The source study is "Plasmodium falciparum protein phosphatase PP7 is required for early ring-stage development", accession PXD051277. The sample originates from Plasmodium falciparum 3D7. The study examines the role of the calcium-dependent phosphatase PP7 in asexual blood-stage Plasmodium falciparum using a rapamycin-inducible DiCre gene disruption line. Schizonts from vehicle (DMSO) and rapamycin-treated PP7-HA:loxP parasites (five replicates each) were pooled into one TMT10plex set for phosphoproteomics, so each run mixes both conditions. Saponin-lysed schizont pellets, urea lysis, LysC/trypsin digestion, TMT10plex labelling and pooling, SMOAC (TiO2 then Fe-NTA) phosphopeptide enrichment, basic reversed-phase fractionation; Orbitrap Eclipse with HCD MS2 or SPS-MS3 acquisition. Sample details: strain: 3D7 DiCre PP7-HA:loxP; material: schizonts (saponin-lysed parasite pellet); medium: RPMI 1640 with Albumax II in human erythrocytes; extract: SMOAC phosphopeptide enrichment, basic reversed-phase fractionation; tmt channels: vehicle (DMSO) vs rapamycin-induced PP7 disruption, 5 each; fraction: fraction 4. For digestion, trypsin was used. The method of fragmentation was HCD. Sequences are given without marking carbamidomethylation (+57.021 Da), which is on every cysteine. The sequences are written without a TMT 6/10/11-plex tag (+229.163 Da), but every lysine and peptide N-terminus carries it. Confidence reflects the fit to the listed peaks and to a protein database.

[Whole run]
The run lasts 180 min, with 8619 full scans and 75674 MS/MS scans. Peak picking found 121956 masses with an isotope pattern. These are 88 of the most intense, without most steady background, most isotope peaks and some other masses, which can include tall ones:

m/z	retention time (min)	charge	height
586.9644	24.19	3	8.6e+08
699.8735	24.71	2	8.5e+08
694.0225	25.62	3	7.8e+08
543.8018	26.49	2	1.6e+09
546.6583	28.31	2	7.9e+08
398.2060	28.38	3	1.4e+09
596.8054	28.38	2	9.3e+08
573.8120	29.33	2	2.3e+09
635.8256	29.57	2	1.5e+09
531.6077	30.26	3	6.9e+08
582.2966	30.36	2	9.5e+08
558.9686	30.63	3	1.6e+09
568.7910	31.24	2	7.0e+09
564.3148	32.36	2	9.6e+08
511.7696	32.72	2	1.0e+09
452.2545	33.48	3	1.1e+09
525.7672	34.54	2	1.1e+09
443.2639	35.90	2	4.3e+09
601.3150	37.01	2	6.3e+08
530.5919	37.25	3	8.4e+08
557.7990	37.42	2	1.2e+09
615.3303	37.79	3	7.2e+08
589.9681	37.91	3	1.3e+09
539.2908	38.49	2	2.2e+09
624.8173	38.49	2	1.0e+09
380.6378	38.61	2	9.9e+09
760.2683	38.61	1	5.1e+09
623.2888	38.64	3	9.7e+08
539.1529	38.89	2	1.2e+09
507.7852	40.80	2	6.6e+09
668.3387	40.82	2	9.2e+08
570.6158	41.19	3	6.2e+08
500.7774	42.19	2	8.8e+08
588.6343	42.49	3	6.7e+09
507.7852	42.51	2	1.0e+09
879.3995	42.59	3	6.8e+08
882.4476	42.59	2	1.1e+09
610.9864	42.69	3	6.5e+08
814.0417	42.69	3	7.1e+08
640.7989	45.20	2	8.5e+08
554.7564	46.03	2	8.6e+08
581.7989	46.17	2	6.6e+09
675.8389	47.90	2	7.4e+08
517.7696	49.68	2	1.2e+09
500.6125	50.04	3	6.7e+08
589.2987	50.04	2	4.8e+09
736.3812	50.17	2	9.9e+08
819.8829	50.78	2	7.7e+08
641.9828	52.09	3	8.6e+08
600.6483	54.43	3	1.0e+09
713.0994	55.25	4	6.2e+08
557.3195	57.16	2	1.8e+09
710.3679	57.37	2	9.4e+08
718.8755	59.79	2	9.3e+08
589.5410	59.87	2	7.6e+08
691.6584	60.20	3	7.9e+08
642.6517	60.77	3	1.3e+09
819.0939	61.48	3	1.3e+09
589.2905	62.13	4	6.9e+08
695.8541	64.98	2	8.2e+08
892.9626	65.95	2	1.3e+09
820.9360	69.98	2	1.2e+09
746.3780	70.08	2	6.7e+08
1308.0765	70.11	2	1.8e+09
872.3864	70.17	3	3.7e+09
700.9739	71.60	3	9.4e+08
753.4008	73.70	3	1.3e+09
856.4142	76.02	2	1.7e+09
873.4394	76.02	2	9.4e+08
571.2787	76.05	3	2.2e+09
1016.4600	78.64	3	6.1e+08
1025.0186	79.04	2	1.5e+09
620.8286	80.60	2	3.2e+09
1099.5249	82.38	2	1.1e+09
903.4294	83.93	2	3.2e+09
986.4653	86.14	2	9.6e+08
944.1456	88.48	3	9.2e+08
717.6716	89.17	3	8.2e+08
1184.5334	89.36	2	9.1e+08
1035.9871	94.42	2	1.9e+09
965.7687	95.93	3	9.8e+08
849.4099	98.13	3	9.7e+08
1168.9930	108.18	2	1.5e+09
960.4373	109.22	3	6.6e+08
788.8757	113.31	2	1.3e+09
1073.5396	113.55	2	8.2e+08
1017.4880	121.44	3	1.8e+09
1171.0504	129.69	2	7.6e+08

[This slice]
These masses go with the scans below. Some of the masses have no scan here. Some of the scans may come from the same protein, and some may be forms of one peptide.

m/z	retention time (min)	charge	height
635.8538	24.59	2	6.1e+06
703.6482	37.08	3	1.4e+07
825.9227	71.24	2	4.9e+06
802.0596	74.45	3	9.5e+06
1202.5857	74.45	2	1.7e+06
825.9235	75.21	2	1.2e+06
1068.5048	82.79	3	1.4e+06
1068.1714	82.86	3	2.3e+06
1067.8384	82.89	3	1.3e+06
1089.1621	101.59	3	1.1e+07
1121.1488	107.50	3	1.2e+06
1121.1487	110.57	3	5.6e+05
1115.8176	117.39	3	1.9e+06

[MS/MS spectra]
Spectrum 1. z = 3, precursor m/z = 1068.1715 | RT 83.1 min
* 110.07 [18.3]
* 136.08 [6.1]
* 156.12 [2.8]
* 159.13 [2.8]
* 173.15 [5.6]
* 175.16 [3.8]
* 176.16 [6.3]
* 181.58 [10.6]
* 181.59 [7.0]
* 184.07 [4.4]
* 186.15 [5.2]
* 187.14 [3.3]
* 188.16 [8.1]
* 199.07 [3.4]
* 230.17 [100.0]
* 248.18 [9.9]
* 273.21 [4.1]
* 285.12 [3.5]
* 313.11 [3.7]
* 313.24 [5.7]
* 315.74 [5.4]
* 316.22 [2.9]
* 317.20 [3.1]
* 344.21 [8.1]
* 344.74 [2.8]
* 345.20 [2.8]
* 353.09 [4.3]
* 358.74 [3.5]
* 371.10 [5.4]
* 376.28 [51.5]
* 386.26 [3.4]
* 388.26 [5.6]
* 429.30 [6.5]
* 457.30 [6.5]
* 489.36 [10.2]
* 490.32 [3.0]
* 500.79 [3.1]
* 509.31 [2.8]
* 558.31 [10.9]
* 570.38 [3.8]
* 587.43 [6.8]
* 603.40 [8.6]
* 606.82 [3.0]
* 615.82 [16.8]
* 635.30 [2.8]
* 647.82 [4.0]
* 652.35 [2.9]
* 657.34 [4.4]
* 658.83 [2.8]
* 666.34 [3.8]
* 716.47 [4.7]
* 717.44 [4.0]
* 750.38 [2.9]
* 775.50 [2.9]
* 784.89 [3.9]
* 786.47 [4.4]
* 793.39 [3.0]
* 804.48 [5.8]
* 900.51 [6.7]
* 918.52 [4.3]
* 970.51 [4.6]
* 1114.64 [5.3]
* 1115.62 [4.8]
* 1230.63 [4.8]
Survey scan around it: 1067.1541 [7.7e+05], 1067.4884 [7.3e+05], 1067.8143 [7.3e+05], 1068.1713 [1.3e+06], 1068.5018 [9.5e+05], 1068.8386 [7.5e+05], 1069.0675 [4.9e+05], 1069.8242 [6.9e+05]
Assignment: KESM(+15.99)NDDTANS(+79.97)EIT(+79.97)LNSNNIK as its M+1 isotope (0.55) / KESM(+15.99)NDDT(+79.97)ANSEIT(+79.97)LNSNNIK as its M+1 isotope (0.25)
From: START domain-containing protein (PF3D7_0911100, Q8I341)
Peak identities for the leading candidate: tag ion 230.17; y1 376.28; y2 489.36; y3 603.40; b1 587.43; y6-H2O 900.51; y5 804.48; y8-H3PO4 1114.64; b7-CH4SO 1230.63; b2 716.47; y6 918.52; y4 717.44; b7++ 647.82; b2++ 358.74; y8++ 606.82; a3 775.50

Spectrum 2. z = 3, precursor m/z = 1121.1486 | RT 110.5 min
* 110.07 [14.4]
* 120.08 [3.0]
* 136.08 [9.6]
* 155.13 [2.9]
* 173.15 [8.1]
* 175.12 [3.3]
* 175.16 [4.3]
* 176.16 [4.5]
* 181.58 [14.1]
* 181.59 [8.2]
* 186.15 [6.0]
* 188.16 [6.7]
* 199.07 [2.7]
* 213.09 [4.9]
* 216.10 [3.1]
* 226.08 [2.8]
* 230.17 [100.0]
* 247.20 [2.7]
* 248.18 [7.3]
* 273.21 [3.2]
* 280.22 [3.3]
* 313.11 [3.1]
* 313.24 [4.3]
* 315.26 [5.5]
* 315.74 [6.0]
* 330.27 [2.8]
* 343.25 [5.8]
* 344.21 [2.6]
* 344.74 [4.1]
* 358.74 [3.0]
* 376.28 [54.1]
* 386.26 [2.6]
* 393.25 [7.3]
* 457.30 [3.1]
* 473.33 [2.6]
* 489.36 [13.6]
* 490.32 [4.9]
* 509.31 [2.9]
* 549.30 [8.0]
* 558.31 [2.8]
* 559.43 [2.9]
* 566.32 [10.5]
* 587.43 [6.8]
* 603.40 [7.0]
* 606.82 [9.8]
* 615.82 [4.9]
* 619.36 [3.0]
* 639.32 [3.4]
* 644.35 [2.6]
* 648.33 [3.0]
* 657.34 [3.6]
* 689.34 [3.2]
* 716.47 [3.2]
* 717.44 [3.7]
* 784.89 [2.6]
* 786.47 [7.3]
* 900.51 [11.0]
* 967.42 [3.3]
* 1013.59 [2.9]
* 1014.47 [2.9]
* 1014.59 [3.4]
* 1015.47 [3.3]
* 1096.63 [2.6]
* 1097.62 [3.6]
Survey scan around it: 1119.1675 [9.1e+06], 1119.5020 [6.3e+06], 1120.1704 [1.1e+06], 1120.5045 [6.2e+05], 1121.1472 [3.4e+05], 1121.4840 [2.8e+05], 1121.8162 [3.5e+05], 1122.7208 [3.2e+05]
Assignment: KES(+79.97)M(+15.99)NDDTANS(+79.97)EIT(+79.97)LNS(+79.97)NNIK (0.65) / KESM(+15.99)NDDT(+79.97)ANS(+79.97)EIT(+79.97)LNS(+79.97)NNIK (0.15) / KES(+79.97)M(+15.99)NDDT(+79.97)ANS(+79.97)EITLNS(+79.97)NNIK (0.05) / KES(+79.97)M(+15.99)NDDT(+79.97)ANSEIT(+79.97)LNS(+79.97)NNIK (0.05)
From: START domain-containing protein (PF3D7_0911100, Q8I341)
Peak identities for the leading candidate: tag ion 230.17; y1 376.28; y2 489.36; y6-H3PO4 900.51; b3-H3PO4++ 393.25; y5-H3PO4 786.47; y3 603.40; b1 587.43; y4 717.44; y7-H3PO4 isotope 1014.59; b2 716.47; b8-H3PO4++ 689.34; b2++ 358.74; a1 559.43; y7-H3PO4 1013.59

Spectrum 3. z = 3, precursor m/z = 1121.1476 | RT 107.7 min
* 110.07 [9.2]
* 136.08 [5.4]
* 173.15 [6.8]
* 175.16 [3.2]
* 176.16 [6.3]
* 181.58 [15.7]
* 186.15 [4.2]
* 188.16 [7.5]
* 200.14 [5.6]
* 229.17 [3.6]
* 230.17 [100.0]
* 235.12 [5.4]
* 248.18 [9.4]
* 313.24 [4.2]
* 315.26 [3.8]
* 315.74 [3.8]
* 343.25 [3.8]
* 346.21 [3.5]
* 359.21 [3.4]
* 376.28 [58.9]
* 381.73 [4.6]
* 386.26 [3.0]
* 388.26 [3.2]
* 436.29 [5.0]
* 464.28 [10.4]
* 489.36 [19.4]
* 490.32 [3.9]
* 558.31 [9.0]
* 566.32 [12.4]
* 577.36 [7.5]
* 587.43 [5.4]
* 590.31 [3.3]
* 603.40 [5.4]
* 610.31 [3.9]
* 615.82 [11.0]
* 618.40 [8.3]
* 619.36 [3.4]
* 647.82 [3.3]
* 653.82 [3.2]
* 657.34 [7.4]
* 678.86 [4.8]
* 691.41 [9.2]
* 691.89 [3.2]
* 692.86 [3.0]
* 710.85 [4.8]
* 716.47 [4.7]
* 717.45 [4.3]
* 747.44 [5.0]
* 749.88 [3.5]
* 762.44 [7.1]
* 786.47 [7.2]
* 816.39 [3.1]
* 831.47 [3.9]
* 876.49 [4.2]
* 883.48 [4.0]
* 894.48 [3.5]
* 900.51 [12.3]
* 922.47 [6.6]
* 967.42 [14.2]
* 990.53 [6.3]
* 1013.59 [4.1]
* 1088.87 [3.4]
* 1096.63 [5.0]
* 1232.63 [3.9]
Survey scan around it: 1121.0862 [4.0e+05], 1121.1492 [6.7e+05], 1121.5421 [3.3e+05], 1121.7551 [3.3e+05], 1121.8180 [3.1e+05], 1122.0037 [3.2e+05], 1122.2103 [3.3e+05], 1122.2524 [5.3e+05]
Assignment: KESM(+15.99)NDDT(+79.97)ANS(+79.97)EIT(+79.97)LNS(+79.97)NNIK (0.85)
From: START domain-containing protein (PF3D7_0911100, Q8I341)
Peak identities: tag ion 230.17; y1 376.28; y2 489.36; y6-H3PO4 900.51; b1 587.43; y3 603.40; b2 716.47; y4 717.45; y7-H3PO4 1013.59; b7++ 647.82; b6++ 590.31

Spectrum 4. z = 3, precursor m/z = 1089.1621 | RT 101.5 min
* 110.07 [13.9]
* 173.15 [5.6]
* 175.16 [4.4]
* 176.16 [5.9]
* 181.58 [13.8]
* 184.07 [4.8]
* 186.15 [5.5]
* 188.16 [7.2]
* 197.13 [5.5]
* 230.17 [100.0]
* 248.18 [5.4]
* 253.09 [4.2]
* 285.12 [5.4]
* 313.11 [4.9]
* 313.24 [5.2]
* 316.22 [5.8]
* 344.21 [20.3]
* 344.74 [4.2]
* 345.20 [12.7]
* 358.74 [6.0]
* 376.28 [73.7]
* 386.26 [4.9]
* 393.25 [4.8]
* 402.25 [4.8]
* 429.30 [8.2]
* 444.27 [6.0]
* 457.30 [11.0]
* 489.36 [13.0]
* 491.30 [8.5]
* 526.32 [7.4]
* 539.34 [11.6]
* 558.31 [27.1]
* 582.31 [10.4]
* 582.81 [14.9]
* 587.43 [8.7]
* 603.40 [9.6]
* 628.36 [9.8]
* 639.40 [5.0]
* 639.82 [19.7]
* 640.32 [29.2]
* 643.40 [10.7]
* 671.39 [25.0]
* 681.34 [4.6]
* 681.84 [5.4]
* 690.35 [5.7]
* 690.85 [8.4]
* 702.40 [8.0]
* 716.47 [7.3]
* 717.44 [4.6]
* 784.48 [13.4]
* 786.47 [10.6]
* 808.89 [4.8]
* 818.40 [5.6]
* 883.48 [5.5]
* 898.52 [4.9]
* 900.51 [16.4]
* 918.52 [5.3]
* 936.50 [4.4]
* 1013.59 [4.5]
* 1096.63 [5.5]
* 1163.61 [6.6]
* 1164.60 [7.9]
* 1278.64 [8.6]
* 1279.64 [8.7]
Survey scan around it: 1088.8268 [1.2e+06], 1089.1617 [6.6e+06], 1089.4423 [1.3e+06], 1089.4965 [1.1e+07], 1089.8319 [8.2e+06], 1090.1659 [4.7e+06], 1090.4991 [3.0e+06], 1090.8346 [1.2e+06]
Assignment: KESMNDDTANS(+79.97)EIT(+79.97)LNS(+79.97)NNIK (0.45) / KESMNDDT(+79.97)ANS(+79.97)EITLNS(+79.97)NNIK (0.25) / KESMNDDT(+79.97)ANSEIT(+79.97)LNS(+79.97)NNIK (0.25)
From: START domain-containing protein (PF3D7_0911100, Q8I341)
Peak identities for the leading candidate: tag ion 230.17; y1 376.28; b7++ isotope 640.32; b7++ 639.82; y6-H3PO4 900.51; b6++ isotope 582.81; y2 489.36; b6++ 582.31; y3 603.40; b7 isotope 1279.64; b1 587.43; b7 1278.64; b8++ isotope 690.85; b2 716.47; b6 1163.61; b2++ 358.74; b8++ 690.35; b8-H2O++ isotope 681.84; b3-H2O++ 393.25; b3++ 402.25; b8-H2O++ 681.34; y4 717.44; y7-H3PO4 1013.59

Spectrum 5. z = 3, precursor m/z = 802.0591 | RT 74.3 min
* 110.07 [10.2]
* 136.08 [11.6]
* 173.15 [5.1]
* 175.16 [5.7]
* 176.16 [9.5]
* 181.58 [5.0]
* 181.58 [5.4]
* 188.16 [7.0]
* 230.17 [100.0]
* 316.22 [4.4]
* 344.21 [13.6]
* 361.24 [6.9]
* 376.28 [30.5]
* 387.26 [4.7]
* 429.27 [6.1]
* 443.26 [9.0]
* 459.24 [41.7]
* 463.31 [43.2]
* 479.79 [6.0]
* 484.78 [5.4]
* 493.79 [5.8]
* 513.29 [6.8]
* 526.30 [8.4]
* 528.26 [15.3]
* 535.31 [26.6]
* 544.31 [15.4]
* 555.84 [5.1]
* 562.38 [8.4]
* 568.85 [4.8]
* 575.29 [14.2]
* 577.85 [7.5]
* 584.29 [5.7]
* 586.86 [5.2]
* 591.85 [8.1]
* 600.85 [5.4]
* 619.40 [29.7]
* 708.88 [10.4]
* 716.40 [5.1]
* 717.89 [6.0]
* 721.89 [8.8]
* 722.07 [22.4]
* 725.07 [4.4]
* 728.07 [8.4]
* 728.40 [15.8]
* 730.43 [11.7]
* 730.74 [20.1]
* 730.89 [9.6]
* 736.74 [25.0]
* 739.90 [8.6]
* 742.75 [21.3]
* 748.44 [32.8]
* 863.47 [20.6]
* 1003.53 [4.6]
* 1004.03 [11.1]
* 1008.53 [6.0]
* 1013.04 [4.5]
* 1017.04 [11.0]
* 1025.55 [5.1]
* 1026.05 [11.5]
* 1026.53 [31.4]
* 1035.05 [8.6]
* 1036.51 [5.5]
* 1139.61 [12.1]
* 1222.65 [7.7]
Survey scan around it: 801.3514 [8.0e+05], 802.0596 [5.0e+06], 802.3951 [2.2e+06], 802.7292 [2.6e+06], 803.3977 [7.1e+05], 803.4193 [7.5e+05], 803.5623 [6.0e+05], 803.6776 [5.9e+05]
Assignment: NDS(+79.97)KTT(+79.97)IYDEGVSK (0.90)
From: START domain-containing protein (PF3D7_0911100, Q8I341)
Peak identities: tag ion 230.17; y2 463.31; b2 459.24; y5 748.44; y7 1026.53; y1 376.28; y4 619.40; y6 863.47; b3-H3PO4 528.26; b1 344.21; y8 1139.61; y5-H2O 730.43; Imm-Y 136.08; b4-H3PO4++ 443.26; y3 562.38; y9-H3PO4 1222.65; y7-H2O 1008.53; b5-H3PO4++ 493.79; b6-H3PO4++ 584.29; a1 316.22

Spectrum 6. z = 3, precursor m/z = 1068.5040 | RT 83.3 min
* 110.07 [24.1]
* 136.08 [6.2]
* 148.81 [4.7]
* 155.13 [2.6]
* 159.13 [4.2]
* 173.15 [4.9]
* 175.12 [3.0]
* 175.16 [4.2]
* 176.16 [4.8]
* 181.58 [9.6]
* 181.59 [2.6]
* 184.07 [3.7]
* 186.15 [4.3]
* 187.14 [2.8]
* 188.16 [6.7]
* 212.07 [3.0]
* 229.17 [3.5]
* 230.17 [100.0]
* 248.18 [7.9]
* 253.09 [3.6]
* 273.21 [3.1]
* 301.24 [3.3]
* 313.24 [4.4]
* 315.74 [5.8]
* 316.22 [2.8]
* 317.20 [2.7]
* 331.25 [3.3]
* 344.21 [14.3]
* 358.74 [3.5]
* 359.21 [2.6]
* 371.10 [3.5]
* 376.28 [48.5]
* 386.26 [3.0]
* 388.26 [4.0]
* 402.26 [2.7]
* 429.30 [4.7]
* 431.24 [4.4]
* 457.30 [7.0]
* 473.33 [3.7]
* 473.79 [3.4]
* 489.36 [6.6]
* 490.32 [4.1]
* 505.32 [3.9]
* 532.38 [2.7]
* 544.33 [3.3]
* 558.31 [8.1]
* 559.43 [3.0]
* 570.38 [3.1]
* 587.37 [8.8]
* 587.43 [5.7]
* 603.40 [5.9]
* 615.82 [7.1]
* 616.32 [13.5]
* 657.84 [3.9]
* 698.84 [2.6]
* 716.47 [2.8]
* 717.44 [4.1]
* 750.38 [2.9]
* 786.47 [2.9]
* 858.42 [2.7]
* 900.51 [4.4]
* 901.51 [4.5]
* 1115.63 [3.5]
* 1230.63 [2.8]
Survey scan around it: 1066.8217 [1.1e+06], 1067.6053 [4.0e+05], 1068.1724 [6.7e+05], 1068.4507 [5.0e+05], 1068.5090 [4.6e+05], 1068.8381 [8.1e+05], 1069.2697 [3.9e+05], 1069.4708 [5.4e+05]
Assignment: KESM(+15.99)NDDTANSEIT(+79.97)LNS(+79.97)NNIK as its M+2 isotope (0.40) / KESM(+15.99)NDDTANS(+79.97)EITLNS(+79.97)NNIK as its M+2 isotope (0.20) / KESM(+15.99)NDDT(+79.97)ANSEITLNS(+79.97)NNIK as its M+2 isotope (0.10)
From: START domain-containing protein (PF3D7_0911100, Q8I341), if the peptide is right
Peak identities for the leading candidate: tag ion 230.17; y1 376.28; y2 489.36; y3 603.40; b1 587.43; y6-H3PO4 isotope 901.51; y6-H3PO4 900.51; y4 717.44; b2++ 358.74; a1 559.43; b7-CH4SO 1230.63; b2 716.47; b3++ 402.26

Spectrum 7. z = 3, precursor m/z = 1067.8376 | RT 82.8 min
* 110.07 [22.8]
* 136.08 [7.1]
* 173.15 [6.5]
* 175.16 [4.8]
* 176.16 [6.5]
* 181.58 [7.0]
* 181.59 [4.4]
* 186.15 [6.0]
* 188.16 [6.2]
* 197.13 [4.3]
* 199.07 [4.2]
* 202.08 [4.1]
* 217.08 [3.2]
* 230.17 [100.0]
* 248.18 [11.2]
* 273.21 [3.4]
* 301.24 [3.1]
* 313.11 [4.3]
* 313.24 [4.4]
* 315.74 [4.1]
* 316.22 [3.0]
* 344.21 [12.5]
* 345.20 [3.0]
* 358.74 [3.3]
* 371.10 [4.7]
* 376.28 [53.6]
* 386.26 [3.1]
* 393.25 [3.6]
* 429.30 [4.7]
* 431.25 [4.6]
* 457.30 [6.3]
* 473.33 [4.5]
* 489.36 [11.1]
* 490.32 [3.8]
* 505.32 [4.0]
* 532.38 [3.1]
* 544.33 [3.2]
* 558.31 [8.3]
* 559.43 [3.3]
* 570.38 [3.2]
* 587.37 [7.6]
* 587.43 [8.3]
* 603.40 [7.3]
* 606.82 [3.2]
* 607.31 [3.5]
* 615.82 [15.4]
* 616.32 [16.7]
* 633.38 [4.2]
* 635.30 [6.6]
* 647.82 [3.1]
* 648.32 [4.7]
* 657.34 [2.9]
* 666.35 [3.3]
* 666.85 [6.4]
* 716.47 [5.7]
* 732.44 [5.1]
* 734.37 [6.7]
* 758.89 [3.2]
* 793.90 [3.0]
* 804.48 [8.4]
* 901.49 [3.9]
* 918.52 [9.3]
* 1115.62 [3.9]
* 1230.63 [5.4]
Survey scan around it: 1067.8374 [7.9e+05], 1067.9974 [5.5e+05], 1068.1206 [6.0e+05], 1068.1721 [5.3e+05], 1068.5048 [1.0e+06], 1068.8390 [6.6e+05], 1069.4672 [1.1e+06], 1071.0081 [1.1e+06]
Assignment: KESM(+15.99)NDDT(+79.97)ANS(+79.97)EITLNSNNIK (0.35) / KESM(+15.99)NDDTANS(+79.97)EIT(+79.97)LNSNNIK (0.25) / KESM(+15.99)NDDT(+79.97)ANSEIT(+79.97)LNSNNIK (0.10) / KES(+79.97)M(+15.99)NDDTANS(+79.97)EITLNSNNIK (0.10)
From: START domain-containing protein (PF3D7_0911100, Q8I341), if the peptide is right
Peak identities for the leading candidate: tag ion 230.17; y1 376.28; y2 489.36; y6 918.52; y5 804.48; b1 587.43; y3 603.40; b2 716.47; b7-CH4SO 1230.63; b7++ isotope 648.32; y6-NH3 901.49; y8-NH3 1115.62; b3-H2O++ 393.25; a1 559.43; b2++ 358.74; b7++ 647.82

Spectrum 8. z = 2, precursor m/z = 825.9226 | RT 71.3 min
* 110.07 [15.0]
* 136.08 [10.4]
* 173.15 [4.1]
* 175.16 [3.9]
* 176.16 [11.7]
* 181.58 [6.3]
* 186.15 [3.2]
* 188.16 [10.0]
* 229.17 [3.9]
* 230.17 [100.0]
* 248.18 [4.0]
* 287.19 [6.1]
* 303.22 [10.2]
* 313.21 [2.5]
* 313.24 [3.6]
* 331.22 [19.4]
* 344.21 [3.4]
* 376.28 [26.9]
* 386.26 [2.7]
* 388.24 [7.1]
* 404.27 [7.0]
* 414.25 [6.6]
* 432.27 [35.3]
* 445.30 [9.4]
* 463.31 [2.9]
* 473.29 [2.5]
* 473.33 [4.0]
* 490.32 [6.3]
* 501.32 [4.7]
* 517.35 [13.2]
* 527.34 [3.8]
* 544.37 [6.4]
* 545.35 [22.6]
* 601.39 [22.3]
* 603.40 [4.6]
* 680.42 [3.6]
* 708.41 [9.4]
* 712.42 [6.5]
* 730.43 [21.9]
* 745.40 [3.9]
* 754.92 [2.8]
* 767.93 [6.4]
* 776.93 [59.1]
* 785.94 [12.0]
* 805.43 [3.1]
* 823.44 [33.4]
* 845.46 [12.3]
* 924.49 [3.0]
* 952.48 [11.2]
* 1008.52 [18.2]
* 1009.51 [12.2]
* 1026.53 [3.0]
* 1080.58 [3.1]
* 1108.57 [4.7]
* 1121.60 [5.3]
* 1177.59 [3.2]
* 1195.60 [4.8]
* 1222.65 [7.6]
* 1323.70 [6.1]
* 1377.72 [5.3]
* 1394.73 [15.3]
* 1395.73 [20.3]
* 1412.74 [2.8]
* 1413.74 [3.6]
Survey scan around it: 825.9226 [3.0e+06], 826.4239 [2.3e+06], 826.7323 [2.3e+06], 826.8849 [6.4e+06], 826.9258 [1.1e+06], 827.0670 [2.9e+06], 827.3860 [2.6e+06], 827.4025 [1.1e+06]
Assignment: TTIYDEGVS(+79.97)K (0.99)
From: START domain-containing protein (PF3D7_0911100, Q8I341)
Peak identities: tag ion 230.17; parent-H3PO4++ 776.93; b2 432.27; b5 823.44; y1 376.28; b3 545.35; y4-H3PO4 601.39; y5-H3PO4 730.43; b1 331.22; y7-H3PO4 1008.52; a3 517.35; y6-H3PO4 845.46; b7 1009.51; b6 952.48; Imm-Y 136.08; a1 303.22; y2-H3PO4 445.30; b4 708.41; y9-H3PO4 1222.65; a2 404.27; b2-H2O 414.25; y3-H3PO4 544.37; y8-H3PO4 1121.60; b8 1108.57; b3-H2O 527.34; a4 680.42; b9-H3PO4 1177.59; a8 1080.58; b5-H2O 805.43; a6 924.49

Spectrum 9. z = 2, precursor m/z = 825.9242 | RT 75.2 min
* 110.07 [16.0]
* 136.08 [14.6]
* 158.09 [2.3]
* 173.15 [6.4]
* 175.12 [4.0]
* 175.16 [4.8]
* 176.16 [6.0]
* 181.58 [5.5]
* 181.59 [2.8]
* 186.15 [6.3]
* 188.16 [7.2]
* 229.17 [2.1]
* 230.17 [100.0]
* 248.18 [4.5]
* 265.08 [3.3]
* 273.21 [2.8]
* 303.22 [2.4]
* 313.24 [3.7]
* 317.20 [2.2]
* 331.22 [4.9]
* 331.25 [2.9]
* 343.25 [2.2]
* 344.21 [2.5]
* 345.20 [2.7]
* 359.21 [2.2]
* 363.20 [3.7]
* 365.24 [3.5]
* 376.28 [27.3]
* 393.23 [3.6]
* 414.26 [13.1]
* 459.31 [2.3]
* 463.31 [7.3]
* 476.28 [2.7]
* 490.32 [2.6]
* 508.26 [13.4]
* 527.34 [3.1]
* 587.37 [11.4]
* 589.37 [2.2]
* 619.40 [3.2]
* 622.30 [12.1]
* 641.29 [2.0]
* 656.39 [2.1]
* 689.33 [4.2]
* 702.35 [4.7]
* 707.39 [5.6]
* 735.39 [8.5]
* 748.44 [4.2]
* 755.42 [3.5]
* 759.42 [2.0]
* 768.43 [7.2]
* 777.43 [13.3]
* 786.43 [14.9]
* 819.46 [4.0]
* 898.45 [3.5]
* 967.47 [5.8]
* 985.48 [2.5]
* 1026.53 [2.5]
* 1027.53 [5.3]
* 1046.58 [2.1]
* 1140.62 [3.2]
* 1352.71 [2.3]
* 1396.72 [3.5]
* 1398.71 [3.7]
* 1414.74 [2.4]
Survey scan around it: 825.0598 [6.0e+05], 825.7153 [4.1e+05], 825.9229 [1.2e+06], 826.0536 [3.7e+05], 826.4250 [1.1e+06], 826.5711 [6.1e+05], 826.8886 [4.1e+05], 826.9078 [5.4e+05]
Relative to scan 5, the neutral mass is about 753.32 Da lighter. Shared peaks include that scan's y1, y2, y4, y5 and y7.
Assignment: TT(+79.97)IYDEGVSK (0.95)
From: START domain-containing protein (PF3D7_0911100, Q8I341)
Peak identities: tag ion 230.17; y1 376.28; Imm-Y 136.08; b2-H3PO4 414.26; y2 463.31; b1 331.22; y5 748.44; y4 619.40; b3-H3PO4 527.34; y7 1026.53; a1 303.22

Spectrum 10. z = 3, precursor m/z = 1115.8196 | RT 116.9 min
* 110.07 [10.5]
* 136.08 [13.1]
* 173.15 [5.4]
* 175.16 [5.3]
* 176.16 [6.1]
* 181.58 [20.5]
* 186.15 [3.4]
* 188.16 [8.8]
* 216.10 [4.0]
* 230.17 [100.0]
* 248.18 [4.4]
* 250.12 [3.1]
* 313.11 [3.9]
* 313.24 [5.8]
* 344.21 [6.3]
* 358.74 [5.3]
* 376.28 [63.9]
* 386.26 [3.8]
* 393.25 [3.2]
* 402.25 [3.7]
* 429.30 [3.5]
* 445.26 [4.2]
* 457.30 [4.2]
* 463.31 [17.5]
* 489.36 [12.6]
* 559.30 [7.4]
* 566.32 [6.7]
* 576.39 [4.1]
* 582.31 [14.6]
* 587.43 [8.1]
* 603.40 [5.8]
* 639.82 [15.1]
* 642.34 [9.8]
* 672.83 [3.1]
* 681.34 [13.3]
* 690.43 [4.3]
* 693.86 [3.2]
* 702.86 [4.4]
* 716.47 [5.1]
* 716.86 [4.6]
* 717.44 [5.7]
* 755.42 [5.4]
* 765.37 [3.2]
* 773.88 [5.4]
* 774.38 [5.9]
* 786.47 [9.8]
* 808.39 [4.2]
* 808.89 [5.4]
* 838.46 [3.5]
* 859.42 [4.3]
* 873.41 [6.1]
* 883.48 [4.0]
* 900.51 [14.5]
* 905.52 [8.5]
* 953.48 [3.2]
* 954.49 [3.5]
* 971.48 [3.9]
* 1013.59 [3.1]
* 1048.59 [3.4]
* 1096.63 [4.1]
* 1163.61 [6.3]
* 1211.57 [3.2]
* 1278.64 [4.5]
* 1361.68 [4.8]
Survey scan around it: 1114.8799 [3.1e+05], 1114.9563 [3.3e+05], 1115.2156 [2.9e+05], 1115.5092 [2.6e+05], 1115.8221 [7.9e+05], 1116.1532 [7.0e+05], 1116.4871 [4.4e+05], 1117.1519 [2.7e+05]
Compared with scan 3, the neutral mass is about 15.98 Da lighter. The peaks in common include scan 3's b1, b2, y1, y2, y3 and y4. Moved by the same mass, divided by the ion's charge: that scan's b6++ to 582.31, b7++ to 639.82.
Assignment: KESMNDDT(+79.97)ANS(+79.97)EIT(+79.97)LNS(+79.97)NNIK (0.99)
From: START domain-containing protein (PF3D7_0911100, Q8I341)
Peak identities: tag ion 230.17; y1 376.28; b7++ 639.82; b6++ 582.31; y6-H3PO4 900.51; b8-H3PO4++ 681.34; y2 489.36; b1 587.43; b6 1163.61; b10-H3PO4++ isotope 774.38; y3 603.40; y4 717.44; b10-H3PO4++ 773.88; b2++ 358.74; b2 716.47; b8-H3PO4 1361.68; b9-H3PO4++ 716.86; b7 1278.64; b3++ 402.25; b5 1048.59; b3-H2O++ 393.25; y7-H3PO4 1013.59

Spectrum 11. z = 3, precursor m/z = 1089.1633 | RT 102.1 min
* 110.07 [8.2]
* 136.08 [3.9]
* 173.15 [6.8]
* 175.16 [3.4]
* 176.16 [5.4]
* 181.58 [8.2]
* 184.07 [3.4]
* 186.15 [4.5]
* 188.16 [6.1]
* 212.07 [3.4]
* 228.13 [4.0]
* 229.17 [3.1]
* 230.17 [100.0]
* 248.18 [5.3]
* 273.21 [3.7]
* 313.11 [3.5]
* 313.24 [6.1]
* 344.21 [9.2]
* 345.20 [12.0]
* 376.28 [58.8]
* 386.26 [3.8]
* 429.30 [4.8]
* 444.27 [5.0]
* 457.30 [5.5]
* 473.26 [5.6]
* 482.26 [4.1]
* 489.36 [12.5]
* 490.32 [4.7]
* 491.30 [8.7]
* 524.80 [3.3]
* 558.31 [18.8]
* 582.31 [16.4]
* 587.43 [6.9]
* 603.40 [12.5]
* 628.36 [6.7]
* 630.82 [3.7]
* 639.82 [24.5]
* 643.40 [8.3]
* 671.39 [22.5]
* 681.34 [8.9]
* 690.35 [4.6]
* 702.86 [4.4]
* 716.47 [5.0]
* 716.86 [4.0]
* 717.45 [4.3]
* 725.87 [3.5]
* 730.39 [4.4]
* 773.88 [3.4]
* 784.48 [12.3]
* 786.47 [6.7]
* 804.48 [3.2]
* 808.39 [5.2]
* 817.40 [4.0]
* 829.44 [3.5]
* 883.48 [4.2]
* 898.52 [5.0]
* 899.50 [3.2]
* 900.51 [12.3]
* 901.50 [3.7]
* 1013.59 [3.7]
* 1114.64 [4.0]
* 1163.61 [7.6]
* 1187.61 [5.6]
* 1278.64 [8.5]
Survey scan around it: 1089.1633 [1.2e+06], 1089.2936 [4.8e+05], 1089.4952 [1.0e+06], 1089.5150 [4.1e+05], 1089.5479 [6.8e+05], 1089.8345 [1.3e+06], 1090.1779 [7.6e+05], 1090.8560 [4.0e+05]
Against scan 10, this peptide measures about 79.97 Da lighter. Shared peaks include scan 10's b6, b6++, b7, b7++, y1, y2, y3 and y4.
Assignment: KESMNDDT(+79.97)ANS(+79.97)EITLNS(+79.97)NNIK (0.65) / KESMNDDT(+79.97)ANSEIT(+79.97)LNS(+79.97)NNIK (0.25) / KESMNDDTANS(+79.97)EIT(+79.97)LNS(+79.97)NNIK (0.05)
From: START domain-containing protein (PF3D7_0911100, Q8I341)
Peak identities for the leading candidate: tag ion 230.17; y1 376.28; b7++ 639.82; b6++ 582.31; y3 603.40; y2 489.36; y6-H3PO4 900.51; b8-H3PO4++ 681.34; b7 1278.64; b6 1163.61; b1 587.43; b2 716.47; y4 717.45; b9-H3PO4++ 716.86; y8-H3PO4 1114.64; y7-H3PO4 1013.59; b7-H2O++ 630.82; b10-H3PO4++ 773.88; b5++ 524.80

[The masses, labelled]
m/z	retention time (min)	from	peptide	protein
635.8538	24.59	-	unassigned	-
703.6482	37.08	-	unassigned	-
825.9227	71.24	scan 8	TTIYDEGVS(+79.97)K	START domain-containing protein (Q8I341)
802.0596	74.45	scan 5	NDS(+79.97)KTT(+79.97)IYDEGVSK	START domain-containing protein (Q8I341)
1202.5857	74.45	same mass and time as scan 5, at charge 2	NDS(+79.97)KTT(+79.97)IYDEGVSK	START domain-containing protein (Q8I341)
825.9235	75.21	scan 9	TT(+79.97)IYDEGVSK	START domain-containing protein (Q8I341)
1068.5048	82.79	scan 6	KESM(+15.99)NDDTANSEIT(+79.97)LNS(+79.97)NNIK as its M+2 isotope (only a guess)	START domain-containing protein (Q8I341), if the peptide is right
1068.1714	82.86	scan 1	KESM(+15.99)NDDTANS(+79.97)EIT(+79.97)LNSNNIK as its M+1 isotope (site uncertain)	START domain-containing protein (Q8I341)
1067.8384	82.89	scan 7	KESM(+15.99)NDDT(+79.97)ANS(+79.97)EITLNSNNIK (only a guess)	START domain-containing protein (Q8I341), if the peptide is right
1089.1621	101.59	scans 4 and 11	KESMNDDT(+79.97)ANS(+79.97)EITLNS(+79.97)NNIK (site uncertain)	START domain-containing protein (Q8I341)
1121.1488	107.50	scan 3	KESM(+15.99)NDDT(+79.97)ANS(+79.97)EIT(+79.97)LNS(+79.97)NNIK	START domain-containing protein (Q8I341)
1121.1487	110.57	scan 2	KES(+79.97)M(+15.99)NDDTANS(+79.97)EIT(+79.97)LNS(+79.97)NNIK (site uncertain)	START domain-containing protein (Q8I341)
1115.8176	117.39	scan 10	KESMNDDT(+79.97)ANS(+79.97)EIT(+79.97)LNS(+79.97)NNIK	START domain-containing protein (Q8I341)

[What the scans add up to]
- Scans 1, 2, 3, 4, 5, 8, 9, 10 and 11: 3 peptides of START domain-containing protein (PF3D7_0911100, Q8I341). These scans cover residues 316-329 and 354-374 of its 1165 residues. Scans 6 and 7 may belong here too.